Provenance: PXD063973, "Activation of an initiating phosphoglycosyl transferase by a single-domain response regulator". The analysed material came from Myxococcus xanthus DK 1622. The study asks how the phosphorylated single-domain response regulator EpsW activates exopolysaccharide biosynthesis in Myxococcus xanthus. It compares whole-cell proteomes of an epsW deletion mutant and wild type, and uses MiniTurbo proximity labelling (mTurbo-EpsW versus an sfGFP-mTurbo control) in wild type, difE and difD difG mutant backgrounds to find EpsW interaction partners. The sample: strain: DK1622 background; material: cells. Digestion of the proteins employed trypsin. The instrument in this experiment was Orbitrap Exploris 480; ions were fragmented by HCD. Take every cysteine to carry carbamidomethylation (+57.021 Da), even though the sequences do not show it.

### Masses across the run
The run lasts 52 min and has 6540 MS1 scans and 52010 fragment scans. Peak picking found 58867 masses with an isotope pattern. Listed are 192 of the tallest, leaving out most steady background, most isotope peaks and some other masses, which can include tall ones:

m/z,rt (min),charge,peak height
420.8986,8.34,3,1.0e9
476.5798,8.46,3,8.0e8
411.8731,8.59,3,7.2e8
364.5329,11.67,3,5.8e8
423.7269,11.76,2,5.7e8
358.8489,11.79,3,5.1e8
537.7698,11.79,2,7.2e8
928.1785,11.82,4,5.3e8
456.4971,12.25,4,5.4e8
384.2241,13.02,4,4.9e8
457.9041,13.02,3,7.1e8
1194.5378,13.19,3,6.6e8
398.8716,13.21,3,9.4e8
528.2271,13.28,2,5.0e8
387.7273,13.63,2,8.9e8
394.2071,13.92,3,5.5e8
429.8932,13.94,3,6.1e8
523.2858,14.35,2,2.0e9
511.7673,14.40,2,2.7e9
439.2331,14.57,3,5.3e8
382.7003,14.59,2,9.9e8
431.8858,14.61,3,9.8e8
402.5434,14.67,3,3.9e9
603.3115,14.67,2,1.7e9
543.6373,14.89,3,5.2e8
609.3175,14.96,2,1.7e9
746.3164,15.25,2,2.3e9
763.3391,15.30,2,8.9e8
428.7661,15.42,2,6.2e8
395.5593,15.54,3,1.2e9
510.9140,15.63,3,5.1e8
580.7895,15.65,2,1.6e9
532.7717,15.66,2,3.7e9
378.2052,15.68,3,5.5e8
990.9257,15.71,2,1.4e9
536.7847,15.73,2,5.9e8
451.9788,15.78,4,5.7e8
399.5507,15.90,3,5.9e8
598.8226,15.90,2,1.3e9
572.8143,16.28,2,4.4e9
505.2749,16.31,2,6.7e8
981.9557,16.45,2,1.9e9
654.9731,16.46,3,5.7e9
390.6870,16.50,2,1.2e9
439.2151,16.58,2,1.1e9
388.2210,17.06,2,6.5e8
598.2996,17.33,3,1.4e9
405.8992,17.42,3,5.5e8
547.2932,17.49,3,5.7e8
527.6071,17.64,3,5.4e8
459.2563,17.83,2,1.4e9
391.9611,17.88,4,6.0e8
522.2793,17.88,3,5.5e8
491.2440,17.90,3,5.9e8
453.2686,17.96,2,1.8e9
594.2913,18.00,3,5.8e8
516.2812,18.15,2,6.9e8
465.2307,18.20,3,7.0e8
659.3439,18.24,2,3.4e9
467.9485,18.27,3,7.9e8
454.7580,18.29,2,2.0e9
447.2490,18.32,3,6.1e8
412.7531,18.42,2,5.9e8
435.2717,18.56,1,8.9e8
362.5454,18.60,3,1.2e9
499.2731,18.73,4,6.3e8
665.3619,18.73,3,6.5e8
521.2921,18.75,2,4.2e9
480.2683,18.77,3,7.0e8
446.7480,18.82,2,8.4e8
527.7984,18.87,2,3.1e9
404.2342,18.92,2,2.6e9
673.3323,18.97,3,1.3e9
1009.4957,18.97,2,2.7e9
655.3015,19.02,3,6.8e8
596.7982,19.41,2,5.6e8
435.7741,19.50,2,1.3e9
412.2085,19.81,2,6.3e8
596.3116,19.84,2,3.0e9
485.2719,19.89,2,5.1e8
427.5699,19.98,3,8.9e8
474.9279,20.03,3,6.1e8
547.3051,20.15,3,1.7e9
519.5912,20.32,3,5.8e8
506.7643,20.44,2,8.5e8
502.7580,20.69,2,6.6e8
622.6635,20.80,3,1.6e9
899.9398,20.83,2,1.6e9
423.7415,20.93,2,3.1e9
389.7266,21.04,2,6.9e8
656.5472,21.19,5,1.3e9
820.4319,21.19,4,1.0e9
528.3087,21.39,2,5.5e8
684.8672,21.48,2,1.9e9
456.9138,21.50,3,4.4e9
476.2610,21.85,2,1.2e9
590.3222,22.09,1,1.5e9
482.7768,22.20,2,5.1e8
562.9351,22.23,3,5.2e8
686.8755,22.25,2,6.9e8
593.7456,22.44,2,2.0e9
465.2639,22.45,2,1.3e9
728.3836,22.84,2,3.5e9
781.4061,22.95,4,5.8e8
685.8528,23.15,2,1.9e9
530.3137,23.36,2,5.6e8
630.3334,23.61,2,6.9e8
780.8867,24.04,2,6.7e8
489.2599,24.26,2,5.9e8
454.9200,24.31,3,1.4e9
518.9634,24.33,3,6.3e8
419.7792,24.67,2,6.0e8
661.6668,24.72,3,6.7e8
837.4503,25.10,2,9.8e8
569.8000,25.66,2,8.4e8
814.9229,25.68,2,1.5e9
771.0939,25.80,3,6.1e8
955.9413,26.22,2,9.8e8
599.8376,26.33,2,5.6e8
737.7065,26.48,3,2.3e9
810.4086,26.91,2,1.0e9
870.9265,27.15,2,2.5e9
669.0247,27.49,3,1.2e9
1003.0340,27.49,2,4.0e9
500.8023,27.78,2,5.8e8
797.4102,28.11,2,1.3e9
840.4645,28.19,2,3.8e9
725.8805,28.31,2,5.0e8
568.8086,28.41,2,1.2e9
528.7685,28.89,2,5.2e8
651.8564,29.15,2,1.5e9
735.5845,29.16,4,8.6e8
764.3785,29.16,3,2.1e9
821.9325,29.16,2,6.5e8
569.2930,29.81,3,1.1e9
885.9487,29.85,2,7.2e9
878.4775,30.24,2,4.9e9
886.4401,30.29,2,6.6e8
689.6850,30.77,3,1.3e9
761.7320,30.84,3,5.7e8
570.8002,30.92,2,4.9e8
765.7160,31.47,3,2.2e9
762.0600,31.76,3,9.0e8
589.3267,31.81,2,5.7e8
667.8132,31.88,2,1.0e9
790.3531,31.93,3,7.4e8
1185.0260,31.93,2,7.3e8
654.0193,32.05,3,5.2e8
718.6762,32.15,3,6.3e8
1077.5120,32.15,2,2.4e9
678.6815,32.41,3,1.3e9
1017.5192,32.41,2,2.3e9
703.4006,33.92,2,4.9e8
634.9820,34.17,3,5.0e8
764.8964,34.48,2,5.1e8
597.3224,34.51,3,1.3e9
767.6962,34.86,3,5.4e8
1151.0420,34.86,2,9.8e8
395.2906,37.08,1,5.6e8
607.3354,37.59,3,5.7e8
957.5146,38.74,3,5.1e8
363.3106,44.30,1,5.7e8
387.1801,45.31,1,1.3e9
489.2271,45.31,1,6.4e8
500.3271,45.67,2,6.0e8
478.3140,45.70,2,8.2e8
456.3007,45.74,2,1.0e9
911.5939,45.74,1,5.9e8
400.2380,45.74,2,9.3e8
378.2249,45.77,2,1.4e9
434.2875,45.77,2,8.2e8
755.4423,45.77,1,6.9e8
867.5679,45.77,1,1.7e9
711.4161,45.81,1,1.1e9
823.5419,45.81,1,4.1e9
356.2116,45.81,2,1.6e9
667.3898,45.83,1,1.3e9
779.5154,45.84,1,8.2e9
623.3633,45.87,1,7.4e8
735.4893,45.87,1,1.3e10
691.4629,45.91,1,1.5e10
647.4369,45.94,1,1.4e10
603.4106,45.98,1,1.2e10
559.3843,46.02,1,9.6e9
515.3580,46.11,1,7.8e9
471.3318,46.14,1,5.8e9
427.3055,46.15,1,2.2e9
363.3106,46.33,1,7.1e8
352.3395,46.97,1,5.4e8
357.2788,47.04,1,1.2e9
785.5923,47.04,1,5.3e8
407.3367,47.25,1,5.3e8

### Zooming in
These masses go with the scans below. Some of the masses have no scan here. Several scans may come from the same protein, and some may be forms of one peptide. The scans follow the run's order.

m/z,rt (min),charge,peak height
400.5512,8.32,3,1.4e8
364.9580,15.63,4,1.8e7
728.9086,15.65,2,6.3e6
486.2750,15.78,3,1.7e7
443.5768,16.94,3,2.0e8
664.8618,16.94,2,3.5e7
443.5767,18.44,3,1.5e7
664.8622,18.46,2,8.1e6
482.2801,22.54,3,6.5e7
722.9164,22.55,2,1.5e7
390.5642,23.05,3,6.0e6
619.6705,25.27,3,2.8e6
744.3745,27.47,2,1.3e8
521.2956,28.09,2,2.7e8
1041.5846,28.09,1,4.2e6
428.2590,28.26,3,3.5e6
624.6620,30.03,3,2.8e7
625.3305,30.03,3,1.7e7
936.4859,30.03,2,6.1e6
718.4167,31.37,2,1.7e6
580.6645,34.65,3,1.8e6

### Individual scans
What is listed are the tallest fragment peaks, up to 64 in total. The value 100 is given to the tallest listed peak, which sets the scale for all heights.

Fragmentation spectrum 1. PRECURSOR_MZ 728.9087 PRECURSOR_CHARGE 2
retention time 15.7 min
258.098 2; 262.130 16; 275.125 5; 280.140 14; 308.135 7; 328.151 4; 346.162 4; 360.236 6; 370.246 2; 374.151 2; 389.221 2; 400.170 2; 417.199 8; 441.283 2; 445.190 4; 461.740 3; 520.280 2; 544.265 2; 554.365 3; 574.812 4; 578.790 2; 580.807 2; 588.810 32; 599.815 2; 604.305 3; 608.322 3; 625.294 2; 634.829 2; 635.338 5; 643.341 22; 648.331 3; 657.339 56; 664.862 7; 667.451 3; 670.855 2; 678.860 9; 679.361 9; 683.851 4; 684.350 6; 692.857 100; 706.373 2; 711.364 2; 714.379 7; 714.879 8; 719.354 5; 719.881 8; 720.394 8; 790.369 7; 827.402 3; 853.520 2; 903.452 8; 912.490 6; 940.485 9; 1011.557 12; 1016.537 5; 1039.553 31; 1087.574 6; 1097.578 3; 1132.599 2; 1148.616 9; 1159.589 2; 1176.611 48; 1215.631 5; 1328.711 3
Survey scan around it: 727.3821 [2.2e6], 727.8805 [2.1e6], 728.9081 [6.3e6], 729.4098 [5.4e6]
Sequence: KLQALLADEDGRK
Probability: 0.90
Fragment annotation: 360.236 [y3] | 604.305 [y5] | 790.369 [y7] | 903.452 [y8] | 1016.537 [y9] | 1087.574 [y10] | 1215.631 [y11] | 608.322 [y11²⁺] | 1328.711 [y12] | 664.862 [y12²⁺] | 370.246 [b3] | 441.283 [b4] | 554.365 [b5] | 667.451 [b6] | 853.520 [b8] | 1097.578 [b10] | 720.394 [precursor-NH3²⁺]

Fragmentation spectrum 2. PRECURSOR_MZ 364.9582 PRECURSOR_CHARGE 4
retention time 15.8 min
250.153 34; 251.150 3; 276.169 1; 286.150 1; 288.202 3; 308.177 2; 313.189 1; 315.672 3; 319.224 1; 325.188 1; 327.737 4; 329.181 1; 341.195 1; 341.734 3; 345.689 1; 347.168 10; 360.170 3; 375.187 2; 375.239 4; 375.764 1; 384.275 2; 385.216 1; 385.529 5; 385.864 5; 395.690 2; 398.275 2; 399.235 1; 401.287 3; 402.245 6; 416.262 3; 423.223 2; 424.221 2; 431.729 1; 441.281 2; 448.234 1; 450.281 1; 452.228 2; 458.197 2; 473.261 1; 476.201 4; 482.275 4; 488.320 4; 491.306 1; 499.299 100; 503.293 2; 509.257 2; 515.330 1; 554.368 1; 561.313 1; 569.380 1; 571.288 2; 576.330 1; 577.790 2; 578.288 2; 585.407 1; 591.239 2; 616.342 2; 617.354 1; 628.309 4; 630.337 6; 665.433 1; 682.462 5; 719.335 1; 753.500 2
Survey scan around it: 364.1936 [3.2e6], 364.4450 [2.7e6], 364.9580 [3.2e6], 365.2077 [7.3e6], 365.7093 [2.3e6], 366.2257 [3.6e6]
Sequence: KKLQALLADEDGR
Probability: 0.90
Fragment annotation: 347.168 [y3] | 591.239 [y5] | 569.380 [b5] | 682.462 [b6] | 341.734 [b6²⁺] | 398.275 [b7²⁺] | 491.306 [b9²⁺] | 458.197 [y4-H2O] | 665.433 [b6-NH3]

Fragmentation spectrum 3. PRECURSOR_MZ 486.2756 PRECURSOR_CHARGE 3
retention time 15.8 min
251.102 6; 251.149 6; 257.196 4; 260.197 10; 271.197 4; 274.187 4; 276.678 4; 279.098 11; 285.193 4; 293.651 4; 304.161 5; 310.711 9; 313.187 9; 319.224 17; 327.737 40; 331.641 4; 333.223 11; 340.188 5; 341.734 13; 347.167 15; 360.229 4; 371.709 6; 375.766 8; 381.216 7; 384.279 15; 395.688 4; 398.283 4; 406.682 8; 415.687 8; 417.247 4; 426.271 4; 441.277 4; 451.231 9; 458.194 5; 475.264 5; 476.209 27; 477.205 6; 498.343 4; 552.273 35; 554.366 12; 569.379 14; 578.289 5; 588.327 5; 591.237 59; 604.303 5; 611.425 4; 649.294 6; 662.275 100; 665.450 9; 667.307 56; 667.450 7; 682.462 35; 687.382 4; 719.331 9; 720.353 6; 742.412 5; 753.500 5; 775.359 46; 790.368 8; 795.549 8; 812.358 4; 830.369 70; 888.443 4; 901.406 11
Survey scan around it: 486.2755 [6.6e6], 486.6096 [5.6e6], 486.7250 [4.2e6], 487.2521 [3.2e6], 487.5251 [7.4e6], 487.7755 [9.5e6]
Same neutral mass as scan 2, at another charge and at about the same time. The peaks in common include scan 2's b5, b6, b6²⁺, y3 and y5.
Sequence: KKLQALLADEDGR
Probability: 0.99
Fragment annotation: 347.167 [y3] | 476.209 [y4] | 591.237 [y5] | 662.275 [y6] | 331.641 [y6²⁺] | 775.359 [y7] | 888.443 [y8] | 257.196 [b2] | 498.343 [b4] | 569.379 [b5] | 285.193 [b5²⁺] | 682.462 [b6] | 341.734 [b6²⁺] | 795.549 [b7] | 276.678 [b5-NH3²⁺] | 333.223 [b6-NH3²⁺] | 313.187 [int LQA] | 426.271 [int LQAL]
Looks chimeric with: AAYDTFER (2+, m/z 486.72): 304.161 [y2] | 451.231 [y3] | 667.307 [y5] | 830.369 [y6] | 901.406 [y7]

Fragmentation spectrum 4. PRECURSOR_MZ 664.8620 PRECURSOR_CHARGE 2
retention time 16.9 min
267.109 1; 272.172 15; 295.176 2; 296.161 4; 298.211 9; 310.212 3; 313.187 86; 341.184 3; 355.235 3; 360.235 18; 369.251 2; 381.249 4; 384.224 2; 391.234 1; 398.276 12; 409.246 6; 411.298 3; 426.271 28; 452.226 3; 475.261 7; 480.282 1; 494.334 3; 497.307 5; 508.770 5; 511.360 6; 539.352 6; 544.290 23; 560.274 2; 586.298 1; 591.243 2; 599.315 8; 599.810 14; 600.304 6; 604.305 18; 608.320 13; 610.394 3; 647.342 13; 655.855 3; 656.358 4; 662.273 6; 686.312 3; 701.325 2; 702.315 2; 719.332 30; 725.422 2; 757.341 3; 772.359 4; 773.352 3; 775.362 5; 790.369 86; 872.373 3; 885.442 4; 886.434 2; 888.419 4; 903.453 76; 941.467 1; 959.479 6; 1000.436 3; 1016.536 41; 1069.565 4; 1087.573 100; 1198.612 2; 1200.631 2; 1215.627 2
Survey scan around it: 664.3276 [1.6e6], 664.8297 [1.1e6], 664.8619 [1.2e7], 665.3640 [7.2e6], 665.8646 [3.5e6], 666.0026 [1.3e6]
Compared with scan 1, this peptide measures about 128.09 Da lighter. Shared peaks include scan 1's y3, y5, y7, y8, y9, y10, y11 and y11²⁺. Moved by the same mass: scan 1's b4 to 313.187 (b3 here), b5 to 426.271 (b4 here), b6 to 539.352 (b5 here), b8 to 725.422 (b7 here).
Sequence: LQALLADEDGRK
Probability: 0.99
Fragment annotation: 360.235 [y3] | 475.261 [y4] | 604.305 [y5] | 719.332 [y6] | 790.369 [y7] | 903.453 [y8] | 452.226 [y8²⁺] | 1016.536 [y9] | 508.770 [y9²⁺] | 1087.573 [y10] | 544.290 [y10²⁺] | 1215.627 [y11] | 608.320 [y11²⁺] | 313.187 [b3] | 426.271 [b4] | 539.352 [b5] | 610.394 [b6] | 725.422 [b7] | 586.298 [y5-H2O] | 701.325 [y6-H2O] | 772.359 [y7-H2O] | 885.442 [y8-H2O] | 886.434 [y8-NH3] | 1069.565 [y10-H2O] | 1198.612 [y11-NH3] | 599.315 [y11-H2O²⁺] | 599.810 [y11-NH3²⁺] | 295.176 [b3-H2O] | 296.161 [b3-NH3] | 409.246 [b4-NH3] | 398.276 [a4] | 511.360 [a5] | 655.855 [precursor-H2O²⁺] | 298.211 [int ALL] | 369.251 [int ALLA] | 656.358 [precursor-H2O²⁺ M+1]

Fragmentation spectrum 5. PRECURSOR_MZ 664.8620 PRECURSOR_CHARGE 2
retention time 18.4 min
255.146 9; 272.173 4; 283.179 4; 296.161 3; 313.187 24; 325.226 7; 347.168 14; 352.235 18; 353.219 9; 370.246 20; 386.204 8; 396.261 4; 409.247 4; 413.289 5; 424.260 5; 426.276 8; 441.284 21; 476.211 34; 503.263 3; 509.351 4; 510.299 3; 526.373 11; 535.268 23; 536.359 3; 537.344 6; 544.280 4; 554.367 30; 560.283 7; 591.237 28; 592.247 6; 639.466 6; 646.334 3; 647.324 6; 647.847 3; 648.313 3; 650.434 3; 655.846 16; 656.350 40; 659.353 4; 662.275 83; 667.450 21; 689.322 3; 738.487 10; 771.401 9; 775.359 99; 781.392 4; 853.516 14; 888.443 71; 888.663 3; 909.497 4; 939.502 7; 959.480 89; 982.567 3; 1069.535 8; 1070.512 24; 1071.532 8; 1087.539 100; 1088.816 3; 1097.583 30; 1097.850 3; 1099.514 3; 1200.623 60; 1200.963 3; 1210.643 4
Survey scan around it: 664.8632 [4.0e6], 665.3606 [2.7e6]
Relative to scan 1, this peptide measures about 128.09 Da lighter. The peaks in common include that scan's b3, b4, b5, b6, b8 and b10. Shifted by that mass: that scan's y5 to 476.211 (y4 here), y7 to 662.275 (y6 here), y8 to 775.359 (y7 here), y9 to 888.443 (y8 here), y10 to 959.480 (y9 here).
Sequence: KLQALLADEDGR
Probability: 0.99
Fragment annotation: 347.168 [y3] | 476.211 [y4] | 591.237 [y5] | 662.275 [y6] | 775.359 [y7] | 888.443 [y8] | 959.480 [y9] | 1087.539 [y10] | 1200.623 [y11] | 370.246 [b3] | 441.284 [b4] | 554.367 [b5] | 667.450 [b6] | 738.487 [b7] | 853.516 [b8] | 1097.583 [b10] | 1069.535 [y10-H2O] | 1070.512 [y10-NH3] | 535.268 [y10-H2O²⁺] | 352.235 [b3-H2O] | 353.219 [b3-NH3] | 424.260 [b4-NH3] | 536.359 [b5-H2O] | 537.344 [b5-NH3] | 325.226 [b6-H2O²⁺] | 413.289 [a4] | 526.373 [a5] | 656.350 [precursor-NH3²⁺] | 313.187 [int LQA]

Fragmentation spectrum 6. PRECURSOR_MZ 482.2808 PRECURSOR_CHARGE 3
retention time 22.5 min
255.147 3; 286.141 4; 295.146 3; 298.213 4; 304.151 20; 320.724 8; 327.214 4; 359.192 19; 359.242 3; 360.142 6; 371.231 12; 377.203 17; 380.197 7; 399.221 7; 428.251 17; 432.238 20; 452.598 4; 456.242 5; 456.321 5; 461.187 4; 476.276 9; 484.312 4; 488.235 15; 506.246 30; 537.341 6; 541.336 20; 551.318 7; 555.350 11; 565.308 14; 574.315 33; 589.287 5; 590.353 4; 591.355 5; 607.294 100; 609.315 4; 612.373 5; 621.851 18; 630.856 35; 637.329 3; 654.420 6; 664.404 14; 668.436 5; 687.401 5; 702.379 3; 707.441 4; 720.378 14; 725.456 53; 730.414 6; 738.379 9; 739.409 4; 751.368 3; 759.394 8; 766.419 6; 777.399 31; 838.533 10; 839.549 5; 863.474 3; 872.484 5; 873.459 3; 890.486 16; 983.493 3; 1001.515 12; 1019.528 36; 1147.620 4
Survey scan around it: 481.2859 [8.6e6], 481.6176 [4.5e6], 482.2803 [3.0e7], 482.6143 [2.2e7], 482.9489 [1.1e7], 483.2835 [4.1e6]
Sequence: ALIKELGLTEETK
Probability: 0.99
Fragment annotation: 377.203 [y3] | 506.246 [y4] | 607.294 [y5] | 304.151 [y5²⁺] | 720.378 [y6] | 777.399 [y7] | 890.486 [y8] | 1019.528 [y9] | 1147.620 [y10] | 574.315 [y10²⁺] | 630.856 [y11²⁺] | 687.401 [y12²⁺] | 298.213 [b3] | 555.350 [b5] | 668.436 [b6] | 725.456 [b7] | 838.533 [b8] | 359.192 [y3-H2O] | 488.235 [y4-H2O] | 589.287 [y5-H2O] | 295.146 [y5-H2O²⁺] | 759.394 [y7-H2O] | 380.197 [y7-H2O²⁺] | 873.459 [y8-NH3] | 1001.515 [y9-H2O] | 565.308 [y10-H2O²⁺] | 621.851 [y11-H2O²⁺] | 537.341 [b5-H2O] | 707.441 [b7-H2O] | 476.276 [precursor-H2O³⁺] | 360.142 [int TEE] | 371.231 [int IKE] | 428.251 [int KELG] | 461.187 [int TEET] | 484.312 [int LIKE]

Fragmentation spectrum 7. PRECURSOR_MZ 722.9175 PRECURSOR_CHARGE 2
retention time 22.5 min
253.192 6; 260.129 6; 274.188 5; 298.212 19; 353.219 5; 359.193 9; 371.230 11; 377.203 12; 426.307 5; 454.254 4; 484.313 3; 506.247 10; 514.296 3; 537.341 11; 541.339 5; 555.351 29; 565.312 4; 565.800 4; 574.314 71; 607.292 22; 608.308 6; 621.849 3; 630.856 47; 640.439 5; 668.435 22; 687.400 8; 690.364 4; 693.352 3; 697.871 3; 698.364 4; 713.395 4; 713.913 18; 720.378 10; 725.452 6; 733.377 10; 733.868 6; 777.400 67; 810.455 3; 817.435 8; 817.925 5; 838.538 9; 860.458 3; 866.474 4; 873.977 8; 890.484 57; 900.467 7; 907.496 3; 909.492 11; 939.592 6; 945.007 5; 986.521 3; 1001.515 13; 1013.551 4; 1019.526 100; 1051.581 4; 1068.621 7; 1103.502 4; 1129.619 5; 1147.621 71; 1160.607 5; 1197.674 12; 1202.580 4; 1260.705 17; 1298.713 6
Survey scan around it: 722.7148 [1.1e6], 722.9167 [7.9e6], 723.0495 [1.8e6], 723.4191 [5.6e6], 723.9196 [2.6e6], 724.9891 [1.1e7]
Same neutral mass as scan 6, at another charge and at about the same time. Recurring here: scan 6's y6, y7, y8, y9, y10, y10²⁺, y11²⁺ and y12²⁺.
Sequence: ALIKELGLTEETK
Probability: 0.99
Fragment annotation: 377.203 [y3] | 506.247 [y4] | 607.292 [y5] | 720.378 [y6] | 777.400 [y7] | 890.484 [y8] | 1019.526 [y9] | 1147.621 [y10] | 574.314 [y10²⁺] | 1260.705 [y11] | 630.856 [y11²⁺] | 687.400 [y12²⁺] | 298.212 [b3] | 426.307 [b4] | 555.351 [b5] | 668.435 [b6] | 725.452 [b7] | 838.538 [b8] | 939.592 [b9] | 1068.621 [b10] | 1197.674 [b11] | 1298.713 [b12] | 359.193 [y3-H2O] | 1001.515 [y9-H2O] | 1129.619 [y10-H2O] | 565.312 [y10-H2O²⁺] | 565.800 [y10-NH3²⁺] | 621.849 [y11-H2O²⁺] | 537.341 [b5-H2O] | 640.439 [a6] | 713.913 [precursor-H2O²⁺] | 353.219 [int IKE-H2O] | 371.230 [int IKE] | 484.313 [int LIKE]

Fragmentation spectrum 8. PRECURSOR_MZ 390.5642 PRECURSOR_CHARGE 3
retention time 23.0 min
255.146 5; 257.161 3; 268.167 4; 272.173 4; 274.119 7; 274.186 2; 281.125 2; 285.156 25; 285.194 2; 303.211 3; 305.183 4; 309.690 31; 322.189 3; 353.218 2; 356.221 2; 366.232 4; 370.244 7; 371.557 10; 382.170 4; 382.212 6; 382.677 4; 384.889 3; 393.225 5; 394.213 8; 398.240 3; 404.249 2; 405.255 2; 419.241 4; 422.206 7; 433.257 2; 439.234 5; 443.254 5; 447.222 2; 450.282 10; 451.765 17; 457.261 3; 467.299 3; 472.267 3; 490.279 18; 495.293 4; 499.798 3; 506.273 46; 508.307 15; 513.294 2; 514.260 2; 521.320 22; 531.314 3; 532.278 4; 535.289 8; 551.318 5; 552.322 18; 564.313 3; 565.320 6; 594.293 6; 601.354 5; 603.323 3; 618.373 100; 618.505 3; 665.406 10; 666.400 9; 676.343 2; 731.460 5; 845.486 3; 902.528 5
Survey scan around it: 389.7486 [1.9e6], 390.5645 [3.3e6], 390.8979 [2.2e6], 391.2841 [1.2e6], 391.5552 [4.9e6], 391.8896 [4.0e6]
Sequence: GPLGNLPAFRK
Probability: 0.99
Fragment annotation: 303.211 [y2] | 450.282 [y3] | 521.320 [y4] | 618.373 [y5] | 309.690 [y5²⁺] | 731.460 [y6] | 366.232 [y6²⁺] | 845.486 [y7] | 902.528 [y8] | 451.765 [y8²⁺] | 508.307 [y9²⁺] | 371.557 [y10³⁺] | 268.167 [b3] | 439.234 [b5] | 552.322 [b6] | 433.257 [y3-NH3] | 601.354 [y5-NH3] | 443.254 [y8-NH3²⁺] | 499.798 [y9-NH3²⁺] | 422.206 [b5-NH3] | 535.289 [b6-NH3] | 384.889 [precursor-NH3³⁺] | 285.156 [int LGN] | 382.212 [int PLGN] | 398.240 [int LGNL] | 472.267 [int PAFR] | 495.293 [int PLGNL]

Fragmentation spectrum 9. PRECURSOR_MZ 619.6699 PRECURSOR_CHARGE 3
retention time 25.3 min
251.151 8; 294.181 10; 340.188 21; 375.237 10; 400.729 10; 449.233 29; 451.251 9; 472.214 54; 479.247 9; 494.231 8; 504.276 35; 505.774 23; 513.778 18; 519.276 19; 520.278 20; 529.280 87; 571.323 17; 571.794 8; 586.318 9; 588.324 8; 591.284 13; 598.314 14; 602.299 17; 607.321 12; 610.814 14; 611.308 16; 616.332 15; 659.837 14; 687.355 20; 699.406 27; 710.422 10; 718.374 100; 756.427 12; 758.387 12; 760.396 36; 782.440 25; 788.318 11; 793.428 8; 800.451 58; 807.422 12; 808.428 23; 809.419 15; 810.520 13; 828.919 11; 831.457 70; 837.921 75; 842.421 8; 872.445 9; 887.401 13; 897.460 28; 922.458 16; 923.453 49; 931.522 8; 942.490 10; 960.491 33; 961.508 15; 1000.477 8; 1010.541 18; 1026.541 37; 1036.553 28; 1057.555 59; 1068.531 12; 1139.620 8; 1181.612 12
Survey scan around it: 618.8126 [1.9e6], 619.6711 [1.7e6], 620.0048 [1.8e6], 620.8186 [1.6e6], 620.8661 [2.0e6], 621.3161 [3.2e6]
Sequence: LAGKSELTPELVDESLR
Probability: 0.99
Fragment annotation: 375.237 [y3] | 504.276 [y4] | 718.374 [y6] | 831.457 [y7] | 960.491 [y8] | 1057.555 [y9] | 529.280 [y9²⁺] | 808.428 [y14²⁺] | 586.318 [b6] | 699.406 [b7] | 800.451 [b8] | 400.729 [b8²⁺] | 1026.541 [b10] | 513.778 [b10²⁺] | 1139.620 [b11] | 942.490 [y8-H2O] | 520.278 [y9-H2O²⁺] | 782.440 [b8-H2O] | 340.188 [int PEL]

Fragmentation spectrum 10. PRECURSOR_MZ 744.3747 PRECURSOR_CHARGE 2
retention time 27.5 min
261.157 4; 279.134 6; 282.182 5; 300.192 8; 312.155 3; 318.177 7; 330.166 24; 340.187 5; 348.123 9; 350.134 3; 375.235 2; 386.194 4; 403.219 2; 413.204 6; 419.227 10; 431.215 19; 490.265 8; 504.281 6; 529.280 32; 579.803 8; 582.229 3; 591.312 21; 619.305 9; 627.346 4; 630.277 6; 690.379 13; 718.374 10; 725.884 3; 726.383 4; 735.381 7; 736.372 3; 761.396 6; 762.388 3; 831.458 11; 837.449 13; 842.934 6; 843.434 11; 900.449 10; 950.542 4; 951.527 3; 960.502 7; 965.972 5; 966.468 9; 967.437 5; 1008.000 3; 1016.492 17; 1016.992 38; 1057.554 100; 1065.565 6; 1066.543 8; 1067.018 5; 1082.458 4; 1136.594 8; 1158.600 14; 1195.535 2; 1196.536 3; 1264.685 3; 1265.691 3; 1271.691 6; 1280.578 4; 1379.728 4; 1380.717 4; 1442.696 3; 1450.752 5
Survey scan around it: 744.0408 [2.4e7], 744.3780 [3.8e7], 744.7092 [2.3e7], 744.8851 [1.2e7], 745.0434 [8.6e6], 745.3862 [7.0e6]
Against scan 9, the neutral mass is about 369.25 Da lighter. Recurring here: that scan's y3, y4, y6, y7, y8, y9 and y9²⁺.
Sequence: SELTPELVDESLR
Probability: 0.90
Fragment annotation: 375.235 [y3] | 504.281 [y4] | 619.305 [y5] | 718.374 [y6] | 831.458 [y7] | 960.502 [y8] | 1057.554 [y9] | 529.280 [y9²⁺] | 1158.600 [y10] | 579.803 [y10²⁺] | 1271.691 [y11] | 330.166 [b3] | 431.215 [b4] | 627.346 [y11-H2O²⁺] | 312.155 [b3-H2O] | 413.204 [b4-H2O] | 403.219 [a4] | 735.381 [precursor-H2O²⁺] | 340.187 [int PEL]

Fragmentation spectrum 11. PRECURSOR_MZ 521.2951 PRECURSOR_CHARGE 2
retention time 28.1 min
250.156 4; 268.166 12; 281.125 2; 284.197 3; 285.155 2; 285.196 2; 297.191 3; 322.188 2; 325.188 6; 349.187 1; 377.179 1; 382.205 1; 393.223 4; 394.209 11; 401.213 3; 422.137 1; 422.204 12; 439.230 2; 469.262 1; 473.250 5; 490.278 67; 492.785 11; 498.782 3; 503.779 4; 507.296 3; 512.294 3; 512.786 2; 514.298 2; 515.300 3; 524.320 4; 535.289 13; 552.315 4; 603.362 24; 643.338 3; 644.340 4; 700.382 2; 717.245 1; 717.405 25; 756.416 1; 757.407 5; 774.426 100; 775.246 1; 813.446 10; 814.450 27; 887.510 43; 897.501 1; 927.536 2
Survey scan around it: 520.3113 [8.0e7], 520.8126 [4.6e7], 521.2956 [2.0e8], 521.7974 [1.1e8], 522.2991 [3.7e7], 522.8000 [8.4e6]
Against scan 8, this peptide measures about 128.10 Da lighter. The peaks in common include scan 8's b3, b5 and b6. Moved by the same mass: scan 8's y3 to 322.188 (y2 here), y4 to 393.223 (y3 here), y5 to 490.278 (y4 here), y6 to 603.362 (y5 here), y7 to 717.405 (y6 here).
Sequence: GPLGNLPAFR
Probability: 0.99
Fragment annotation: 322.188 [y2] | 393.223 [y3] | 490.278 [y4] | 603.362 [y5] | 717.405 [y6] | 774.426 [y7] | 887.510 [y8] | 492.785 [y9²⁺] | 268.166 [b3] | 325.188 [b4] | 439.230 [b5] | 552.315 [b6] | 473.250 [y4-NH3] | 700.382 [y6-NH3] | 757.407 [y7-NH3] | 250.156 [b3-H2O] | 422.204 [b5-NH3] | 535.289 [b6-NH3] | 297.191 [a4] | 524.320 [a6] | 512.294 [precursor-H2O²⁺] | 512.786 [precursor-NH3²⁺] | 285.155 [int LGN]
Looks chimeric with: LIGLEIPER (2+, m/z 520.31): 284.197 [b3] | 401.213 [y3] | 514.298 [y4] | 643.338 [y5] | 813.446 [y7]

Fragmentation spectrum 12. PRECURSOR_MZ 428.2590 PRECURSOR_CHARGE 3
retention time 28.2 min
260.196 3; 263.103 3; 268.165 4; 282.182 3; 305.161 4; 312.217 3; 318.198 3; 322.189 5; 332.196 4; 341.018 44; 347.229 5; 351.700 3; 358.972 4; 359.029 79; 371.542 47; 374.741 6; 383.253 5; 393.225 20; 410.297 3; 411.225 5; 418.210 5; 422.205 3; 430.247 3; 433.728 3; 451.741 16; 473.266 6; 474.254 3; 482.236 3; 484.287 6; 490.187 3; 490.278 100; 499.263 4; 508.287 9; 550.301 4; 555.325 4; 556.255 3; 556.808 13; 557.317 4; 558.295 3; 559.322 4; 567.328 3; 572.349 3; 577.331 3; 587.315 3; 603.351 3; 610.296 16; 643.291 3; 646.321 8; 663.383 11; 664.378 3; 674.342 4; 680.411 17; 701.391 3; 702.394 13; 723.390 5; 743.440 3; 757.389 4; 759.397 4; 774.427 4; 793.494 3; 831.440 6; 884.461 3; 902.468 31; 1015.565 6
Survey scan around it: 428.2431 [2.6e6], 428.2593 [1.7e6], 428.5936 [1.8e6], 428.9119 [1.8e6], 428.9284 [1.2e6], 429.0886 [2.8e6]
Compared with scan 11, the neutral mass is about 241.18 Da heavier. The peaks in common include that scan's y2, y3, y4 and y7. Shifted by that mass: that scan's b5 to 680.411 (b7 here), b6 to 793.494 (b8 here).
Sequence: LKGPLGNLPAFR
Probability: 0.90
Fragment annotation: 322.189 [y2] | 393.225 [y3] | 490.278 [y4] | 774.427 [y7] | 680.411 [b7] | 793.494 [b8] | 305.161 [y2-NH3] | 282.182 [b3-NH3] | 663.383 [b7-NH3] | 332.196 [b7-NH3²⁺] | 268.165 [int GPL]

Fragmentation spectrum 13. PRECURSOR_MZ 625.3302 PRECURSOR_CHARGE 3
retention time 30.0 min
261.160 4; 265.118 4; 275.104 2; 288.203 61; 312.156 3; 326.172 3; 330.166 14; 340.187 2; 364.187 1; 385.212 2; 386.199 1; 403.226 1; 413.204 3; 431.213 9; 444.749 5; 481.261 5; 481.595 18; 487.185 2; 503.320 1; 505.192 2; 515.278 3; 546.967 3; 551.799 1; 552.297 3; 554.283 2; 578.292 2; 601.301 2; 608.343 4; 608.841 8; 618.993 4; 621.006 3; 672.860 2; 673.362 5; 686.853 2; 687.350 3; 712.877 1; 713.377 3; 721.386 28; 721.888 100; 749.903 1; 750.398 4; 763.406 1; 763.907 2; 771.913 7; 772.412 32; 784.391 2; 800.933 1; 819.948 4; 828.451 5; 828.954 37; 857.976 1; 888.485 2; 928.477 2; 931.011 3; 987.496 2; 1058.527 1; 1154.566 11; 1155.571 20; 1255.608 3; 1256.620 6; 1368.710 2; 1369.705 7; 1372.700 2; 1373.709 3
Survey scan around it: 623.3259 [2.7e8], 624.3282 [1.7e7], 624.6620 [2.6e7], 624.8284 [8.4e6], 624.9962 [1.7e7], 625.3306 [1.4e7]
Sequence: SELTPELVDESLRDIR selected as M+2
Probability: 0.99
Fragment annotation: 288.203 [y2] | 403.226 [y3] | 888.485 [y7] | 444.749 [y7²⁺] | 551.799 [y9²⁺] | 608.343 [y10²⁺] | 672.860 [y11²⁺] | 721.386 [y12²⁺] | 771.913 [y13²⁺] | 828.451 [y14²⁺] | 330.166 [b3] | 431.213 [b4] | 386.199 [y3-NH3] | 712.877 [y12-NH3²⁺] | 763.406 [y13-NH3²⁺] | 819.948 [y14-NH3²⁺] | 312.156 [b3-H2O] | 413.204 [b4-H2O] | 618.993 [precursor-NH3³⁺] | 340.187 [int PEL] | 554.283 [int PELVD] | 552.297 [y9²⁺ M+1] | 608.841 [y10²⁺ M+1] | 673.362 [y11²⁺ M+1] | 713.377 [y12-NH3²⁺ M+1] | 721.888 [y12²⁺ M+1] | 763.907 [y13-NH3²⁺ M+1] | 772.412 [y13²⁺ M+1] | 828.954 [y14²⁺ M+1]

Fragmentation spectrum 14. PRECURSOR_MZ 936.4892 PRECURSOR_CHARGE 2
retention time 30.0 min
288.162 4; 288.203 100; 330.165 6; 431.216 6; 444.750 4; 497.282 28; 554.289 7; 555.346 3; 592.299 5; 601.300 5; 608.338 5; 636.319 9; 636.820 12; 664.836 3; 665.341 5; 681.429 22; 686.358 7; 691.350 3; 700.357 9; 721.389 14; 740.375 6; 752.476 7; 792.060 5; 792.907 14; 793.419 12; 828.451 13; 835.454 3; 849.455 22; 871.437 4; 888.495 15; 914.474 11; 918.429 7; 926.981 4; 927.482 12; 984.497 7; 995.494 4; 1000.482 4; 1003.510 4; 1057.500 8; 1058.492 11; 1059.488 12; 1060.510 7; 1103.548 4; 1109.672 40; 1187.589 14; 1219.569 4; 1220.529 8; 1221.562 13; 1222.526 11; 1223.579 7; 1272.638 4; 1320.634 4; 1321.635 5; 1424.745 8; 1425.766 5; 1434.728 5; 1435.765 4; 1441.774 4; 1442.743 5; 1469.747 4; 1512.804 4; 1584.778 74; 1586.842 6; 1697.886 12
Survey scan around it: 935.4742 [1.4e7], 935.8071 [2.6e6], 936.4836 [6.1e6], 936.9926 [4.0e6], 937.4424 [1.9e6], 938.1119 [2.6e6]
Relative to scan 10, the neutral mass is about 384.23 Da heavier. Recurring here: that scan's b3 and b4. Shifted by that mass, divided by the ion's charge: scan 10's y4 to 888.495 (y7 here), y9 to 1441.774 (y12 here), y9²⁺ to 721.389 (y12²⁺ here).
Sequence: SELTPELVDESLRDIR
Probability: 0.99
Fragment annotation: 288.203 [y2] | 888.495 [y7] | 1003.510 [y8] | 608.338 [y10²⁺] | 1441.774 [y12] | 721.389 [y12²⁺] | 828.451 [y14²⁺] | 330.165 [b3] | 431.216 [b4] | 984.497 [b9] | 1469.747 [b13] | 1584.778 [b14] | 1697.886 [b15] | 1424.745 [y12-NH3] | 927.482 [precursor-H2O²⁺]

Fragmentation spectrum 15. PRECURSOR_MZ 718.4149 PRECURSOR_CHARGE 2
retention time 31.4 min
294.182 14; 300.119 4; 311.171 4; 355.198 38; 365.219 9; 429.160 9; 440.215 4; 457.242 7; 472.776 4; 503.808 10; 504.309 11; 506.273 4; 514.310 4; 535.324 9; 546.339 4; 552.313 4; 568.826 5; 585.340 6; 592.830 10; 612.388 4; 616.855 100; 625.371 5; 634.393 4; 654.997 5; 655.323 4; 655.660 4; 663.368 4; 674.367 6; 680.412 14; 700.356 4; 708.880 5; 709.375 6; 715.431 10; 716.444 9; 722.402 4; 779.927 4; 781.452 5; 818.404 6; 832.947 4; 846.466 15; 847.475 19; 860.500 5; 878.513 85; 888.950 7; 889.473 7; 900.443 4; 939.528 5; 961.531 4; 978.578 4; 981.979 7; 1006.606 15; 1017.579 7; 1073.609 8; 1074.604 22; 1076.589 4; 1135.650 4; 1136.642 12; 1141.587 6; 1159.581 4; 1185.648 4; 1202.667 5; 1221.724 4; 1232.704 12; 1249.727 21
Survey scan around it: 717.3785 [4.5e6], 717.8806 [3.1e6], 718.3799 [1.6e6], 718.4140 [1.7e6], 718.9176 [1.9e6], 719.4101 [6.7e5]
Sequence: unknown

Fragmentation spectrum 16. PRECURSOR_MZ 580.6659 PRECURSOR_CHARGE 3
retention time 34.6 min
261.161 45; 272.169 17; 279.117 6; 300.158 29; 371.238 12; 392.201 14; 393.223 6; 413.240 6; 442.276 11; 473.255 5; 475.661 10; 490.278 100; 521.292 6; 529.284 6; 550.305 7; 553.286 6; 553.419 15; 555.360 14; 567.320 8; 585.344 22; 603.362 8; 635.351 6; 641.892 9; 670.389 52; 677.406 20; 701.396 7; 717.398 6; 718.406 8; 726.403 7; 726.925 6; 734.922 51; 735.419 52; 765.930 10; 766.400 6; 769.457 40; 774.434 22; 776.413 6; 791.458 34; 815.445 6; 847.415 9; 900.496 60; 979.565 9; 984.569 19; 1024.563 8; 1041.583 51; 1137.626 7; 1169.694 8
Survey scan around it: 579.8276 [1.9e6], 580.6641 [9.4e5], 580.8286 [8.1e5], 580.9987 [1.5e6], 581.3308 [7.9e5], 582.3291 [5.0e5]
Against scan 12, this peptide measures about 457.22 Da heavier. Shared peaks include that scan's y3, y4 and y7. Moved by the same mass: that scan's b7 to 1137.626 (b12 here).
Sequence: SALN[Deamidated]ALKGPLGNLPAFR
Probability: 0.99
Fragment annotation: 393.223 [y3] | 490.278 [y4] | 603.362 [y5] | 717.398 [y6] | 774.434 [y7] | 984.569 [y9] | 1041.583 [y10] | 521.292 [y10²⁺] | 1169.694 [y11] | 585.344 [y11²⁺] | 641.892 [y12²⁺] | 677.406 [y13²⁺] | 734.922 [y14²⁺] | 791.458 [y15²⁺] | 1137.626 [b12] | 473.255 [y4-NH3] | 1024.563 [y10-NH3] | 726.403 [y14-NH3²⁺] | 701.396 [b15-NH3²⁺] | 300.158 [int ALN[Deamidated]] | 413.240 [int LN[Deamidated]AL] | 735.419 [y14²⁺ M+1]

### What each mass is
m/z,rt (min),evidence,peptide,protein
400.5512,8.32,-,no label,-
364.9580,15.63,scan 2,KKLQALLADEDGR,Type VI secretion system-associated protein (Q1D305)
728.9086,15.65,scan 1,KLQALLADEDGRK,Type VI secretion system-associated protein (Q1D305)
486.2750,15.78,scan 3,KKLQALLADEDGR,Type VI secretion system-associated protein (Q1D305)
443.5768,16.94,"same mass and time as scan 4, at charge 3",LQALLADEDGRK,Type VI secretion system-associated protein (Q1D305)
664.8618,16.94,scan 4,LQALLADEDGRK,Type VI secretion system-associated protein (Q1D305)
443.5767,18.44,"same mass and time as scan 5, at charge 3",KLQALLADEDGR,Type VI secretion system-associated protein (Q1D305)
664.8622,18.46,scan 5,KLQALLADEDGR,Type VI secretion system-associated protein (Q1D305)
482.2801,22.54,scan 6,ALIKELGLTEETK,Type VI secretion system-associated protein (Q1D305)
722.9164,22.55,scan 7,ALIKELGLTEETK,Type VI secretion system-associated protein (Q1D305)
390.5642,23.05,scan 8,GPLGNLPAFRK,Type VI secretion system-associated protein (Q1D305)
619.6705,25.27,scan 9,LAGKSELTPELVDESLR,ffh
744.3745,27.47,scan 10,SELTPELVDESLR,ffh
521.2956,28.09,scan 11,GPLGNLPAFR,Type VI secretion system-associated protein (Q1D305)
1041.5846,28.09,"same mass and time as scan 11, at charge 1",GPLGNLPAFR,Type VI secretion system-associated protein (Q1D305)
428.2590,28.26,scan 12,LKGPLGNLPAFR,Type VI secretion system-associated protein (Q1D305)
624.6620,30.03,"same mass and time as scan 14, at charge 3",SELTPELVDESLRDIR,ffh
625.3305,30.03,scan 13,SELTPELVDESLRDIR selected as M+2,ffh
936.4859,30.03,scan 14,SELTPELVDESLRDIR,ffh
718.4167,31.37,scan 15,no label,-
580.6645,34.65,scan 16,SALN[Deamidated]ALKGPLGNLPAFR,Type VI secretion system-associated protein (Q1D305)

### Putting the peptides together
- Scans 1, 2, 3, 4, 5, 6, 7, 8, 11, 12 and 16: 9 peptides of Type VI secretion system-associated protein (MXAN_4807, Q1D305). These scans cover residues 121-164 of its 164 residues.
- Scans 9, 10, 13 and 14: 3 peptides of Signal recognition particle protein (ffh, Q1D2W0). These scans cover residues 16-35 of its 548 residues.